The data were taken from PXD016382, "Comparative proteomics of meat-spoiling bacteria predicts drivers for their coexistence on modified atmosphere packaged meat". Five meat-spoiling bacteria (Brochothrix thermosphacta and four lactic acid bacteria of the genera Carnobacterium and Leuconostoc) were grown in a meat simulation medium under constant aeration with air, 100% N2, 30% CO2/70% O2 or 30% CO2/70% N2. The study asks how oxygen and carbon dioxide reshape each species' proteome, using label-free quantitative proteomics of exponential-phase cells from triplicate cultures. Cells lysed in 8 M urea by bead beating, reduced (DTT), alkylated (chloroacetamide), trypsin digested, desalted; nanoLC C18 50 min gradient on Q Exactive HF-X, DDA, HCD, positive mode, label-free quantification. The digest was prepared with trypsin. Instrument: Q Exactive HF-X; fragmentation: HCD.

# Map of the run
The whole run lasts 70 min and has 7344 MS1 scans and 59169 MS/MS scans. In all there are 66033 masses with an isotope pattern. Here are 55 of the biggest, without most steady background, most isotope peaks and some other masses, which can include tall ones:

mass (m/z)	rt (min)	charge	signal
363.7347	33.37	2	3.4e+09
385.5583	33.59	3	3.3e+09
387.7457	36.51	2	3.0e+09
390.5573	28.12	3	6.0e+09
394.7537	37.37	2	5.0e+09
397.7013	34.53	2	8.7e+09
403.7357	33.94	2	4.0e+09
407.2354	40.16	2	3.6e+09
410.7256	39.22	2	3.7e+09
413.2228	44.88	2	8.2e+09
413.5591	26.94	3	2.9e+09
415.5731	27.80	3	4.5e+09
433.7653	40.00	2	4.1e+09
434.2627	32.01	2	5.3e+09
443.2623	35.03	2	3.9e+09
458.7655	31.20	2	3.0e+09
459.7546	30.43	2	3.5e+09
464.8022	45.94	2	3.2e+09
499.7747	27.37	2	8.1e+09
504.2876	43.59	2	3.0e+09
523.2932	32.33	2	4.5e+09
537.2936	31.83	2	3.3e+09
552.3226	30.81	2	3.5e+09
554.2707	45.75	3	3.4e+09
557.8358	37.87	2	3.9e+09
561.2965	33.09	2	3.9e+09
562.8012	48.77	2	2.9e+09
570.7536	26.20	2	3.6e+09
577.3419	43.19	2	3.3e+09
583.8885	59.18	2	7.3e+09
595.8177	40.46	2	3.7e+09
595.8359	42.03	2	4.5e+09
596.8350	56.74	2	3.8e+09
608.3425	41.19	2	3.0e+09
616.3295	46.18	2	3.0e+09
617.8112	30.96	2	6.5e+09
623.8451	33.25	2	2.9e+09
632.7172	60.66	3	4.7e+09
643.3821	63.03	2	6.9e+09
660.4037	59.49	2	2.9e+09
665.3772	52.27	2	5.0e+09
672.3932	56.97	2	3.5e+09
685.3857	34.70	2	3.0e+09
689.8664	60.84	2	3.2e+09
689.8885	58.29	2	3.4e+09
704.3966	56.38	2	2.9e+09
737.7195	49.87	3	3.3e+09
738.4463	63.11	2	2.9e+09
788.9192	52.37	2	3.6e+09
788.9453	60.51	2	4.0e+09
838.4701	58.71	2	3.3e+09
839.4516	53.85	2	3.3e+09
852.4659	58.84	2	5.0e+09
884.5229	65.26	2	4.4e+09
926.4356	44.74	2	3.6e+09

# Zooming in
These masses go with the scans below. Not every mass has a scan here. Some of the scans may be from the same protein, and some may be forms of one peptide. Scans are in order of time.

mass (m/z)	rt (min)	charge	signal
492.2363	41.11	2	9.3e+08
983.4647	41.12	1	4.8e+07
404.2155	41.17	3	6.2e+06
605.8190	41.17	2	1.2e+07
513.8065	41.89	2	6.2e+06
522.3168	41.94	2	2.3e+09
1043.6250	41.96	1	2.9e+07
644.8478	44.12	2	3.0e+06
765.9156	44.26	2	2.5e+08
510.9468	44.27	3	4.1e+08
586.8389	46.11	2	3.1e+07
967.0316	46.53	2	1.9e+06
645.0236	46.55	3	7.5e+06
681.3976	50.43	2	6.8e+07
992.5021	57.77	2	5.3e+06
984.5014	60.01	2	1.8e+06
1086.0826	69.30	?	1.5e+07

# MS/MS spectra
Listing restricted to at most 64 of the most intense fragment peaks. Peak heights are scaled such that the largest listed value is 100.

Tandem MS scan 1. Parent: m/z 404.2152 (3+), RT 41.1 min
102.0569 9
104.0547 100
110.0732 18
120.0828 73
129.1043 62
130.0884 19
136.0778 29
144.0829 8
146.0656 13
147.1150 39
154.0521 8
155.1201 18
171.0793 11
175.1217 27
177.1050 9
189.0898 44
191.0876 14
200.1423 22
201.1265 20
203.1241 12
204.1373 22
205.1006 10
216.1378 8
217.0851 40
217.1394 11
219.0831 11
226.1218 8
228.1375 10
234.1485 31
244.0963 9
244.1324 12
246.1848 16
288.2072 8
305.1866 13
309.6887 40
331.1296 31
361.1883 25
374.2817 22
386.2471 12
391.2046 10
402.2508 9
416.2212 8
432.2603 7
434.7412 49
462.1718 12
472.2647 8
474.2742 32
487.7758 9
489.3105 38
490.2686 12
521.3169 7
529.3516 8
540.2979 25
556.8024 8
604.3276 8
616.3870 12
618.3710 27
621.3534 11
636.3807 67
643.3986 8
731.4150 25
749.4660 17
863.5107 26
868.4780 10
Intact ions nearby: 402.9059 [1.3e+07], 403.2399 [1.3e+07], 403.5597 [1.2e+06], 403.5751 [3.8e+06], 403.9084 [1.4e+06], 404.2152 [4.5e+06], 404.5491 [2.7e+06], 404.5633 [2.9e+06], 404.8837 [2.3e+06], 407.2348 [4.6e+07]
Marked peaks:
147.1150 → y1 +K
246.1848 → y2 +V
374.2817 → y3 +K
489.3105 → y4 +D
636.3807 → y5 +F
749.4660 → y6 +I
863.5107 → y7 +N
432.2603 → y7^2+
540.2979 → y9^2+ +SE
219.0831 → b2 +MS
462.1718 → b4 +EN
129.1043 → y1-18
130.0884 → y1-17
618.3710 → y5-18
309.6887 → y5-18^2+
487.7758 → y8-18^2+
191.0876 → a2
189.0898 → internal SE-28
200.1423 → internal NI-28
216.1378 → internal DK-28
217.0851 → internal SE
228.1375 → internal NI
244.0963 → internal EN
244.1324 → internal DK
331.1296 → internal SEN
391.2046 → internal FDK
102.0569 → imm. E
104.0547 → imm. M
120.0828 → imm. F
Call: MSENIFDKVK [near certain, 99%]
From: Acyl carrier protein (acpA, A0A1D2KVW7)

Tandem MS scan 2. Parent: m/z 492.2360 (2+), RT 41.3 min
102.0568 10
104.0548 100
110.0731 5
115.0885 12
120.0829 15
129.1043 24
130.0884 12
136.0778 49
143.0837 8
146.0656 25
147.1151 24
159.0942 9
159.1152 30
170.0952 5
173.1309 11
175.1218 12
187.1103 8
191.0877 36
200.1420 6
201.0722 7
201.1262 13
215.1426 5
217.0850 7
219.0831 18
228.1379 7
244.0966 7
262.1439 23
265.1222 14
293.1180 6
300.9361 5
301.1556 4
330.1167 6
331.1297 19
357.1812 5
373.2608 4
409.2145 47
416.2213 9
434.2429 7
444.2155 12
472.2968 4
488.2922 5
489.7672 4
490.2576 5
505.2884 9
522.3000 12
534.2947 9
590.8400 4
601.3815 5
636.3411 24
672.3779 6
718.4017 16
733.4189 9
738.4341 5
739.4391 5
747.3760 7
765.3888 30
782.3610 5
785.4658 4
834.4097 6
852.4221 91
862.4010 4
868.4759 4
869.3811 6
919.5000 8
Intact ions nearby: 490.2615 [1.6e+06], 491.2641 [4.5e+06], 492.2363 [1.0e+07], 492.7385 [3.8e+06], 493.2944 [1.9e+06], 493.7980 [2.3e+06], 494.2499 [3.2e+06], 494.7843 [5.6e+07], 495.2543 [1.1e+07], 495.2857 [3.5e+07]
Against scan 1, this peptide measures about 227.17 Da lighter. The peaks in common include that scan's b2 and y1. Shifted by that mass: that scan's y4 to 262.1439 (y2 here), y5 to 409.2145 (y3 here), y6 to 522.3000 (y4 here), y7 to 636.3411 (y5 here).
Marked peaks:
147.1151 → y1 +K
262.1439 → y2 +D
409.2145 → y3 +F
522.3000 → y4 +I
636.3411 → y5 +N
765.3888 → y6 +E
852.4221 → y7 +S
219.0831 → b2 +MS
129.1043 → y1-18
130.0884 → y1-17
747.3760 → y6-18
834.4097 → y7-18
201.0722 → b2-18
330.1167 → b3-18
191.0877 → a2
200.1420 → internal NI-28
217.0850 → internal SE
228.1379 → internal NI
244.0966 → internal EN
331.1297 → internal SEN
357.1812 → internal ENI
444.2155 → internal SENI
102.0568 → imm. E
104.0548 → imm. M
120.0829 → imm. F
Call: MSENIFDK [near certain, 99%]
From: Acyl carrier protein (acpA, A0A1D2KVW7)

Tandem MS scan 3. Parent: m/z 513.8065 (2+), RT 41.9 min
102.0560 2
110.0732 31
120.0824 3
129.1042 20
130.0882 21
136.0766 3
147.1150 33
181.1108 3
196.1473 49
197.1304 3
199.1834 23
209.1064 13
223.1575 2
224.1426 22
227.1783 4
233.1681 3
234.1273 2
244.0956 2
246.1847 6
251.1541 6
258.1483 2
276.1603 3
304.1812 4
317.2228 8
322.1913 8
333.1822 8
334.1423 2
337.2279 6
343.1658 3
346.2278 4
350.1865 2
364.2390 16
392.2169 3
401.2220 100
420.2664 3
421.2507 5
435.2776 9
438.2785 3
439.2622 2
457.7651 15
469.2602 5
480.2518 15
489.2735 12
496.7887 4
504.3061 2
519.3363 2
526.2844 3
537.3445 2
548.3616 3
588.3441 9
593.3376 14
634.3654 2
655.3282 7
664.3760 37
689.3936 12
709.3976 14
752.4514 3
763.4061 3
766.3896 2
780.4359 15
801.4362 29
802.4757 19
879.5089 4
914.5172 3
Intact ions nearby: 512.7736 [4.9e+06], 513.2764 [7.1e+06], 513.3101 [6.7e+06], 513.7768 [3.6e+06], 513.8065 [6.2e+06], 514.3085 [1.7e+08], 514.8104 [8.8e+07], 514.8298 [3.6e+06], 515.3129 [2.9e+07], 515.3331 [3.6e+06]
Marked peaks:
147.1150 → y1 +K
246.1847 → y2 +V
317.2228 → y3 +A
489.2735 → y5 +GD
588.3441 → y6 +V
689.3936 → y7 +T
802.4757 → y8 +L
439.2622 → b4
129.1042 → y1-18
130.0882 → y1-17
421.2507 → b4-18
763.4061 → b8-18
197.1304 → a2
Call: (-17.03)-QILTVGDAVK [very likely, 90%]
From: Acyl carrier protein (acpA, A0A1D2KVW7)
Further peaks fit a co-eluting peptide: LLHAIFGEK, charge 2, m/z 514.31; its peaks: b2 227.1783, y2 276.1603, y3 333.1822, b3 364.2390, b4 435.2776, y4 480.2518, b5 548.3616, y5 593.3376, y6 664.3760, b7 752.4514, y7 801.4362, y8 914.5172

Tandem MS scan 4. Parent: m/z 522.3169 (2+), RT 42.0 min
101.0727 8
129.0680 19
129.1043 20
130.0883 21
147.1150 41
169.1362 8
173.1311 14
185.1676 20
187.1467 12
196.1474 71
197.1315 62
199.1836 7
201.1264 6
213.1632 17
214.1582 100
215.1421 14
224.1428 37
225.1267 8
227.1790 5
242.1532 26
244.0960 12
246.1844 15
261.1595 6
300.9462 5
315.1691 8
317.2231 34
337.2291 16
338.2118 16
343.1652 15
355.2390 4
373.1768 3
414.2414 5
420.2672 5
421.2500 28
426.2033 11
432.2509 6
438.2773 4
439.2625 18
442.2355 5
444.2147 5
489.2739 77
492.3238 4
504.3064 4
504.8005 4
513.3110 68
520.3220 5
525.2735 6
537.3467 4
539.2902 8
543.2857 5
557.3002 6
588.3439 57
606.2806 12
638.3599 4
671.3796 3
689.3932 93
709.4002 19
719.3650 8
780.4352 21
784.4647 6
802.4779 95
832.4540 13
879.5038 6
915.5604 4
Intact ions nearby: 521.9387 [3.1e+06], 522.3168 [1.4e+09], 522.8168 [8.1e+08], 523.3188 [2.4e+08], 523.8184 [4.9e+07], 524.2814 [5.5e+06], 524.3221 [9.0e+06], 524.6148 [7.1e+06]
Compared with scan 3, the neutral mass is about 17.02 Da heavier. Shared peaks include that scan's y1, y2, y3, y5, y6, y7 and y8.
Marked peaks:
147.1150 → y1 +K
246.1844 → y2 +V
317.2231 → y3 +A
432.2509 → y4 +D
489.2739 → y5 +G
588.3439 → y6 +V
689.3932 → y7 +T
802.4779 → y8 +L
915.5604 → y9 +I
242.1532 → b2 +QI
355.2390 → b3 +L
129.1043 → y1-18
130.0883 → y1-17
414.2414 → y4-18
671.3796 → y7-18
784.4647 → y8-18
224.1428 → b2-18
225.1267 → b2-17
337.2291 → b3-18
338.2118 → b3-17
438.2773 → b4-18
439.2625 → b4-17
537.3467 → b5-18
709.4002 → b7-18
780.4352 → b8-18
879.5038 → b9-18
101.0727 → a1
214.1582 → a2
513.3110 → p-18^2+
173.1311 → internal TV-28
187.1467 → internal LT-28
197.1315 → internal LT-18
199.1836 → internal IL-28
201.1264 → internal TV
215.1421 → internal LT
227.1790 → internal IL
244.0960 → internal GDA
343.1652 → internal VGDA
373.1768 → internal TVGD
Call: QILTVGDAVK [near certain, 99%]
From: Acyl carrier protein (acpA, A0A1D2KVW7)

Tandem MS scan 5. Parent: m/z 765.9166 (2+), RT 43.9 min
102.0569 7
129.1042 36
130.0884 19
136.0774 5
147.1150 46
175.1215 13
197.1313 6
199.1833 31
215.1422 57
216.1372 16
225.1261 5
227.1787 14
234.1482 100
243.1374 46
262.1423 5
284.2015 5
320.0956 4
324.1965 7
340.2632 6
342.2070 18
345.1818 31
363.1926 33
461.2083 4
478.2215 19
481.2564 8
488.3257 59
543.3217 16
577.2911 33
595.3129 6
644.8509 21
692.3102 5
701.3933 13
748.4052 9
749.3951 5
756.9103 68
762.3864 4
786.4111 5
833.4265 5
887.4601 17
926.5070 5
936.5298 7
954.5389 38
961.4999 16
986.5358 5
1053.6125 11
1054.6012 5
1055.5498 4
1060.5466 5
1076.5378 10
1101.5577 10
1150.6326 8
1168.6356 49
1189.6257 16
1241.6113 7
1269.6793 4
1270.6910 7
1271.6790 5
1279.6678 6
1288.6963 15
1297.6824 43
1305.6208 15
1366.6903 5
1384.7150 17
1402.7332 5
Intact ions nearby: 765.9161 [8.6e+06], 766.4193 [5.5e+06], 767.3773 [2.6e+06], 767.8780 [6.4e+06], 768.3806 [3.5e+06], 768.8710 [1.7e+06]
Marked peaks:
147.1150 → y1 +K
234.1482 → y2 +S
363.1926 → y3 +E
478.2215 → y4 +D
577.2911 → y5 +V
961.4999 → y8 +RLD
481.2564 → y8^2+
1076.5378 → y9 +D
1189.6257 → y10 +I
595.3129 → y10^2+
1288.6963 → y11 +V
644.8509 → y11^2+
701.3933 → y12^2+ +I
243.1374 → b2 +EI
342.2070 → b3 +V
954.5389 → b8
1053.6125 → b9 +V
1168.6356 → b10 +D
1297.6824 → b11 +E
1384.7150 → b12 +S
129.1042 → y1-18
130.0884 → y1-17
216.1372 → y2-18
345.1818 → y3-18
1270.6910 → y11-18
225.1261 → b2-18
324.1965 → b3-18
936.5298 → b8-18
1150.6326 → b10-18
1279.6678 → b11-18
102.0569 → a1
215.1422 → a2
1269.6793 → a11
756.9103 → p-18^2+
Call: EIVIDRLDVDESK [near certain, 99%]
From: Acyl carrier protein (acpA, A0A1D2KVW7)
Further peaks fit a co-eluting peptide: IIGM(+15.99)DVTDQPALDK, charge 2, m/z 766.40; its peaks: b2 227.1787, y2 262.1423, b3 284.2015, y5 543.3217, y7 786.4111, y8 887.4601, y9 986.5358, y10 1101.5577, y12 1305.6208

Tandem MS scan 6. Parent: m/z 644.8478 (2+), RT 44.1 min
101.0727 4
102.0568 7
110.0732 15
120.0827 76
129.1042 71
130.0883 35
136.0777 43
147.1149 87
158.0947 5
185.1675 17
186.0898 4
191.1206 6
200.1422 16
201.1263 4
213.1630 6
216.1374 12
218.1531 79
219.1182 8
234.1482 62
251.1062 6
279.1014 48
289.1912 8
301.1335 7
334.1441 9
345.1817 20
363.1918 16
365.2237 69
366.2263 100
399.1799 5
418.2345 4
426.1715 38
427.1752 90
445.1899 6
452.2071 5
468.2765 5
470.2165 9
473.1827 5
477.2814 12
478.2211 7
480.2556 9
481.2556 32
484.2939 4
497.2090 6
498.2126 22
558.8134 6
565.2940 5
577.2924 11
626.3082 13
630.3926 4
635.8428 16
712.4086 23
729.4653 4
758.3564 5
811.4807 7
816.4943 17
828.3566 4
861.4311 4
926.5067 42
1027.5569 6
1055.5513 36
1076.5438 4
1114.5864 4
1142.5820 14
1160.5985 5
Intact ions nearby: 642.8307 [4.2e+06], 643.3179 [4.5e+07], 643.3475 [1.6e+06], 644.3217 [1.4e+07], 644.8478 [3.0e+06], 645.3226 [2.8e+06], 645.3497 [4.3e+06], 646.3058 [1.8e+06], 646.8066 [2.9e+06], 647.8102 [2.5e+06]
Relative to scan 5, the neutral mass is about 242.14 Da lighter. The peaks in common include that scan's y1, y2, y3, y4, y5, y8^2+ and y9. Shifted by that mass: that scan's b8 to 712.4086 (b6 here), b9 to 811.4807 (b7 here), b10 to 926.5067 (b8 here), b11 to 1055.5513 (b9 here), b12 to 1142.5820 (b10 here).
Marked peaks:
147.1149 → y1 +K
234.1482 → y2 +S
363.1918 → y3 +E
478.2211 → y4 +D
577.2924 → y5 +V
481.2556 → y8^2+ +RLD
1076.5438 → y9 +D
213.1630 → b2 +VI
484.2939 → b4 +DR
712.4086 → b6 +LD
811.4807 → b7 +V
926.5067 → b8 +D
1055.5513 → b9 +E
1142.5820 → b10 +S
129.1042 → y1-18
130.0883 → y1-17
216.1374 → y2-18
345.1817 → y3-18
185.1675 → a2
1027.5569 → a9
1114.5864 → a10
635.8428 → p-18^2+
102.0568 → imm. E
Call: VIDRLDVDESK [near certain, 99%]
From: Acyl carrier protein (acpA, A0A1D2KVW7)

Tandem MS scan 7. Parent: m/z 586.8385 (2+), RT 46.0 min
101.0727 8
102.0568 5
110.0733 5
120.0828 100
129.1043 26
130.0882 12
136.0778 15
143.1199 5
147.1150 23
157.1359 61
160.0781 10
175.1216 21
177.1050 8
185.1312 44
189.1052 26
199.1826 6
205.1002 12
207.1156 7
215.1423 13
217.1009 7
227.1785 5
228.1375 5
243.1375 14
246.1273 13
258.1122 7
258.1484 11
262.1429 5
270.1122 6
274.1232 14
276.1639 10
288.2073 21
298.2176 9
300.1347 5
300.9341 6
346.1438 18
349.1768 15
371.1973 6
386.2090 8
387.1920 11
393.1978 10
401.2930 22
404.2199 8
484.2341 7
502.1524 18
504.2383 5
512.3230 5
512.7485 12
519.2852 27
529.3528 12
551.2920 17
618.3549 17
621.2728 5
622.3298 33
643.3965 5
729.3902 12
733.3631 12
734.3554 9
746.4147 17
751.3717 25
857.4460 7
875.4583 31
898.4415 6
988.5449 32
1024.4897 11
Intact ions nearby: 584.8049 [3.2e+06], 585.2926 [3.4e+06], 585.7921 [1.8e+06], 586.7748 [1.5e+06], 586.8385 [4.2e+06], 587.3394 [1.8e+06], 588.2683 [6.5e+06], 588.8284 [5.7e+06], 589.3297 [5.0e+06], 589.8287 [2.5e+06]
Marked peaks:
147.1150 → y1 +K
262.1429 → y2 +D
349.1768 → y3 +S
519.2852 → y5 +GL
618.3549 → y6 +V
746.4147 → y7 +Q
875.4583 → y8 +E
988.5449 → y9 +L
185.1312 → b2 +AL
298.2176 → b3 +L
129.1043 → y1-18
130.0882 → y1-17
729.3902 → y7-17
857.4460 → y8-18
157.1359 → a2
258.1484 → internal GLS
371.1973 → internal LEQ
101.0727 → imm. Q
102.0568 → imm. E
Call: ALLEQVGLSDK [near certain, 99%]
From: Amino acid ABC transporter ATP-binding protein (artR, A0A1D2KPF1)

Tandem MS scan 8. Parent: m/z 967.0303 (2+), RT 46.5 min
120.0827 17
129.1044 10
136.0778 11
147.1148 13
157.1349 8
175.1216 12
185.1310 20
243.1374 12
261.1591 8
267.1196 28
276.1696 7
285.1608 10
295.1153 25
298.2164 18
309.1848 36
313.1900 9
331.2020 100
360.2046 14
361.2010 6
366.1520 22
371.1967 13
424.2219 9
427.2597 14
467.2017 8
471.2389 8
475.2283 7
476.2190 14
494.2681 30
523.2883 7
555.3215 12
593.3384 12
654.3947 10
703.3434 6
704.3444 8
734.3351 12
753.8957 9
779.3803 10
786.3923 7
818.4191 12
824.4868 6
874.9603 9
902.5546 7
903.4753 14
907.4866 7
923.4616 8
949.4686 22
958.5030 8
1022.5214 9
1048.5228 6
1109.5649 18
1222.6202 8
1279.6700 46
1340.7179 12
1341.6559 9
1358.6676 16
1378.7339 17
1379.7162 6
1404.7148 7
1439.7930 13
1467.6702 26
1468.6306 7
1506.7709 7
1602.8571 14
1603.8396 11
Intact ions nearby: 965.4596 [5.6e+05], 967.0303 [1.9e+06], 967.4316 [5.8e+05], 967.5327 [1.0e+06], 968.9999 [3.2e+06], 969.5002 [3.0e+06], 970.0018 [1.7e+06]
Compared with scan 7, this peptide measures about 760.38 Da heavier. Shared peaks include that scan's b2, b3 and y1. Shifted by that mass: that scan's y2 to 1022.5214 (y9 here), y3 to 1109.5649 (y10 here), y5 to 1279.6700 (y12 here), y6 to 1378.7339 (y13 here), y7 to 1506.7709 (y14 here).
Marked peaks:
147.1148 → y1 +K
331.2020 → y3 +PS
494.2681 → y4 +Y
593.3384 → y5 +V
907.4866 → y8 +KAD
1022.5214 → y9 +D
1109.5649 → y10 +S
1222.6202 → y11 +L
1279.6700 → y12 +G
1378.7339 → y13 +V
1506.7709 → y14 +Q
753.8957 → y14^2+
818.4191 → y15^2+ +E
874.9603 → y16^2+ +L
185.1310 → b2 +AL
298.2164 → b3 +L
427.2597 → b4 +E
555.3215 → b5 +Q
654.3947 → b6 +V
824.4868 → b8 +GL
1340.7179 → b13
1439.7930 → b14 +V
1602.8571 → b15 +Y
129.1044 → y1-18
313.1900 → y3-18
157.1349 → a2
958.5030 → p-17^2+
243.1374 → internal LE
285.1608 → internal QVG
371.1967 → internal LEQ
136.0778 → imm. Y
Call: ALLEQVGLSDKADVYPSK [near certain, 99%]
From: Amino acid ABC transporter ATP-binding protein (artR, A0A1D2KPF1)

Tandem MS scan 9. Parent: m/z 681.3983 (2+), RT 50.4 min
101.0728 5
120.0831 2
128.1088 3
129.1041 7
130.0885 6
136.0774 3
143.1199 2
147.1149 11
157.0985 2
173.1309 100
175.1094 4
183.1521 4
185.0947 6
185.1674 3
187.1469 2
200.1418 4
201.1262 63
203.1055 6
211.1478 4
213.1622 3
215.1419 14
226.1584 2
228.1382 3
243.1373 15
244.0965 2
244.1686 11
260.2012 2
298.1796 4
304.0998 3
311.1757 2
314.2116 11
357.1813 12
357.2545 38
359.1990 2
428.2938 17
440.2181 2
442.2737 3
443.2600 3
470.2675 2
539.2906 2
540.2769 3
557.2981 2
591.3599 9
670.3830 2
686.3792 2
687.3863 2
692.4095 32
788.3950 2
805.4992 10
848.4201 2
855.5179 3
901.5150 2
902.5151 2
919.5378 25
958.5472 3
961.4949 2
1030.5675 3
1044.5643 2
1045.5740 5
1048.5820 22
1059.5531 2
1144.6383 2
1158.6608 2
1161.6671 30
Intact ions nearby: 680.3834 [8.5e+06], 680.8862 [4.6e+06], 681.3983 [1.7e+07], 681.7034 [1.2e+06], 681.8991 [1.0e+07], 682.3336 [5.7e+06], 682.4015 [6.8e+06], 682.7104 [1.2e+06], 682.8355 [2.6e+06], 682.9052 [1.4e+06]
Marked peaks:
147.1149 → y1 +K
260.2012 → y2 +I
357.2545 → y3 +P
428.2938 → y4 +A
591.3599 → y5 +Y
692.4095 → y6 +T
805.4992 → y7 +I
919.5378 → y8 +N
1048.5820 → y9 +E
1161.6671 → y10 +L
201.1262 → b2 +TV
314.2116 → b3 +L
443.2600 → b4 +E
557.2981 → b5 +N
670.3830 → b6 +I
129.1041 → y1-18
130.0885 → y1-17
902.5151 → y8-17
1030.5675 → y9-18
1144.6383 → y10-17
539.2906 → b5-18
540.2769 → b5-17
173.1309 → a2
183.1521 → internal PI-28
185.1674 → internal VL-28
187.1469 → internal IT-28
200.1418 → internal NI-28
211.1478 → internal PI
213.1622 → internal VL
215.1419 → internal IT
228.1382 → internal NI
243.1373 → internal LE
244.0965 → internal EN
357.1813 → internal LEN
470.2675 → internal LENI
136.0774 → imm. Y
Call: TVLENITYAPIK [near certain, 99%]
From: Amino acid ABC transporter ATP-binding protein (artR, A0A1D2KPF1)

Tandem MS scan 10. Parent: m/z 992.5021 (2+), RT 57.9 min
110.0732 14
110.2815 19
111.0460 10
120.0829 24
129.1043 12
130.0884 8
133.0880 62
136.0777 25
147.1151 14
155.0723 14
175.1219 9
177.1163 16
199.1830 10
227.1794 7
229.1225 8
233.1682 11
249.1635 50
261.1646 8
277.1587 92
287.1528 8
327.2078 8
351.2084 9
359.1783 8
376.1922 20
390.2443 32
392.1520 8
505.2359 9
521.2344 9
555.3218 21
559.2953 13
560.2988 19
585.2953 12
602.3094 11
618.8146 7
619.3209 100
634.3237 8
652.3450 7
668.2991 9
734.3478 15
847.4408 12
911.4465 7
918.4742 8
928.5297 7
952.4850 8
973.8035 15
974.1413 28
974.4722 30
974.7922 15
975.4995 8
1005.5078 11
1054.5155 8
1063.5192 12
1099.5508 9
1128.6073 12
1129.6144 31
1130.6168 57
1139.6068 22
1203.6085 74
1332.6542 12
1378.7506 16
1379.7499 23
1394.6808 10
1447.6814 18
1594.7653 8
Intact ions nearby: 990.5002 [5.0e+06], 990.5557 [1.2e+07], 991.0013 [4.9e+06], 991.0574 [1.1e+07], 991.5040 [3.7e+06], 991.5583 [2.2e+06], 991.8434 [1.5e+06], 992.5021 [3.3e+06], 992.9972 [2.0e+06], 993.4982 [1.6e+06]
Marked peaks:
147.1151 → y1 +K
619.3209 → y5
734.3478 → y6 +D
847.4408 → y7 +L
918.4742 → y8 +A
1005.5078 → y9 +S
1203.6085 → y11 +PT
602.3094 → y11^2+
1332.6542 → y12 +E
1447.6814 → y13 +D
1594.7653 → y14 +F
277.1587 → b2 +YL
390.2443 → b3 +L
652.3450 → b5 +FD
129.1043 → y1-18
130.0884 → y1-17
376.1922 → y3-17
505.2359 → y4-17
555.3218 → y5-64
1139.6068 → y11-64
249.1635 → a2
199.1830 → internal LL-28
227.1794 → internal LL
229.1225 → internal LD
233.1682 → internal LF-28
261.1646 → internal LF
392.1520 → internal FDE
585.2953 → internal PTSALD
120.0829 → imm. F
136.0777 → imm. Y
Call: YLLFDEPTSALDPEM(+15.99)VK [near certain, 99%]
From: Amino acid ABC transporter ATP-binding protein (artR, A0A1D2KPF1)

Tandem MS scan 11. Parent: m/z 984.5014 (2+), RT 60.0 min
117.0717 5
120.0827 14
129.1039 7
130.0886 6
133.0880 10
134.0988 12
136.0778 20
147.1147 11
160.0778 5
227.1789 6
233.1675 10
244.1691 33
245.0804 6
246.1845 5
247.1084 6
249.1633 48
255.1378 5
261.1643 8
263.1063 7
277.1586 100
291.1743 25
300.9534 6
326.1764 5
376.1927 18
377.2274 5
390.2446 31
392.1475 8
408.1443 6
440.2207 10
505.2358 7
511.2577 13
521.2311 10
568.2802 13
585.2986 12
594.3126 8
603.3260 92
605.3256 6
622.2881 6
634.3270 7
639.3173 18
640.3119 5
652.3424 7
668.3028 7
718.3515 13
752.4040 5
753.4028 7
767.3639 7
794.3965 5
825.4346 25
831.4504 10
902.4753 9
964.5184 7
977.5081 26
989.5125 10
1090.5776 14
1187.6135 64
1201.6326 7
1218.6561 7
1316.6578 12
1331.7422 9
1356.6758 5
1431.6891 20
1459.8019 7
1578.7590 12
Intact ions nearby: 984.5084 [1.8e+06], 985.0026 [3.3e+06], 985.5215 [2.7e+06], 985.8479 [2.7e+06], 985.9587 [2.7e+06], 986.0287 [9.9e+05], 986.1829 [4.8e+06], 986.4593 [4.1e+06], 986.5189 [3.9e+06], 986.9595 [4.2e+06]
Relative to scan 10, this peptide measures about 16.00 Da lighter. The peaks in common include that scan's b2, b3, b5 and y1. Shifted by that mass: scan 10's y5 to 603.3260, y6 to 718.3515, y8 to 902.4753, y9 to 989.5125, y11 to 1187.6135.
Marked peaks:
147.1147 → y1 +K
246.1845 → y2 +V
377.2274 → y3 +M
603.3260 → y5 +PE
718.3515 → y6 +D
902.4753 → y8 +AL
989.5125 → y9 +S
1187.6135 → y11 +PT
594.3126 → y11^2+
1316.6578 → y12 +E
1431.6891 → y13 +D
1578.7590 → y14 +F
277.1586 → b2 +YL
390.2446 → b3 +L
652.3424 → b5 +FD
129.1039 → y1-18
130.0886 → y1-17
634.3270 → b5-18
249.1633 → a2
227.1789 → internal LL
233.1675 → internal LF-28
245.0804 → internal DE
261.1643 → internal LF
263.1063 → internal FD
326.1764 → internal LDP
376.1927 → internal LFD
392.1475 → internal FDE
505.2358 → internal LFDE
585.2986 → internal PTSALD
120.0827 → imm. F
136.0778 → imm. Y
Call: YLLFDEPTSALDPEMVK [near certain, 99%]
From: Amino acid ABC transporter ATP-binding protein (artR, A0A1D2KPF1)

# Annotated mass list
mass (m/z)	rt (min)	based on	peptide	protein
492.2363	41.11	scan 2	MSENIFDK	acpA
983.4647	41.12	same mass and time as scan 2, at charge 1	MSENIFDK	acpA
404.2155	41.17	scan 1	MSENIFDKVK	acpA
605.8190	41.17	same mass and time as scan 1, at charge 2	MSENIFDKVK	acpA
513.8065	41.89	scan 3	(-17.03)-QILTVGDAVK	acpA
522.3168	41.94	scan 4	QILTVGDAVK	acpA
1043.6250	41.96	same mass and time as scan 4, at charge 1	QILTVGDAVK	acpA
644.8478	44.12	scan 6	VIDRLDVDESK	acpA
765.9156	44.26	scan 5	EIVIDRLDVDESK	acpA
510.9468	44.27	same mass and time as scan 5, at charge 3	EIVIDRLDVDESK	acpA
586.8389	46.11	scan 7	ALLEQVGLSDK	artR
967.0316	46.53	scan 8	ALLEQVGLSDKADVYPSK	artR
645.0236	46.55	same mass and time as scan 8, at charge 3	ALLEQVGLSDKADVYPSK	artR
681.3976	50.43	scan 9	TVLENITYAPIK	artR
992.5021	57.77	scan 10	YLLFDEPTSALDPEM(+15.99)VK	artR
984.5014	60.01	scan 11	YLLFDEPTSALDPEMVK	artR
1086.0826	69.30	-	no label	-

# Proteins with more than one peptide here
- Scans 1, 2, 3, 4, 5 and 6: 5 peptides of Acyl carrier protein (acpA, A0A1D2KVW7). These scans cover residues 1-23 and 63-72 of its 78 residues.
- Scans 7, 8, 9, 10 and 11: 4 peptides of Amino acid ABC transporter ATP-binding protein (artR, A0A1D2KPF1). These scans cover residues 94-105, 120-137 and 158-174 of its 241 residues.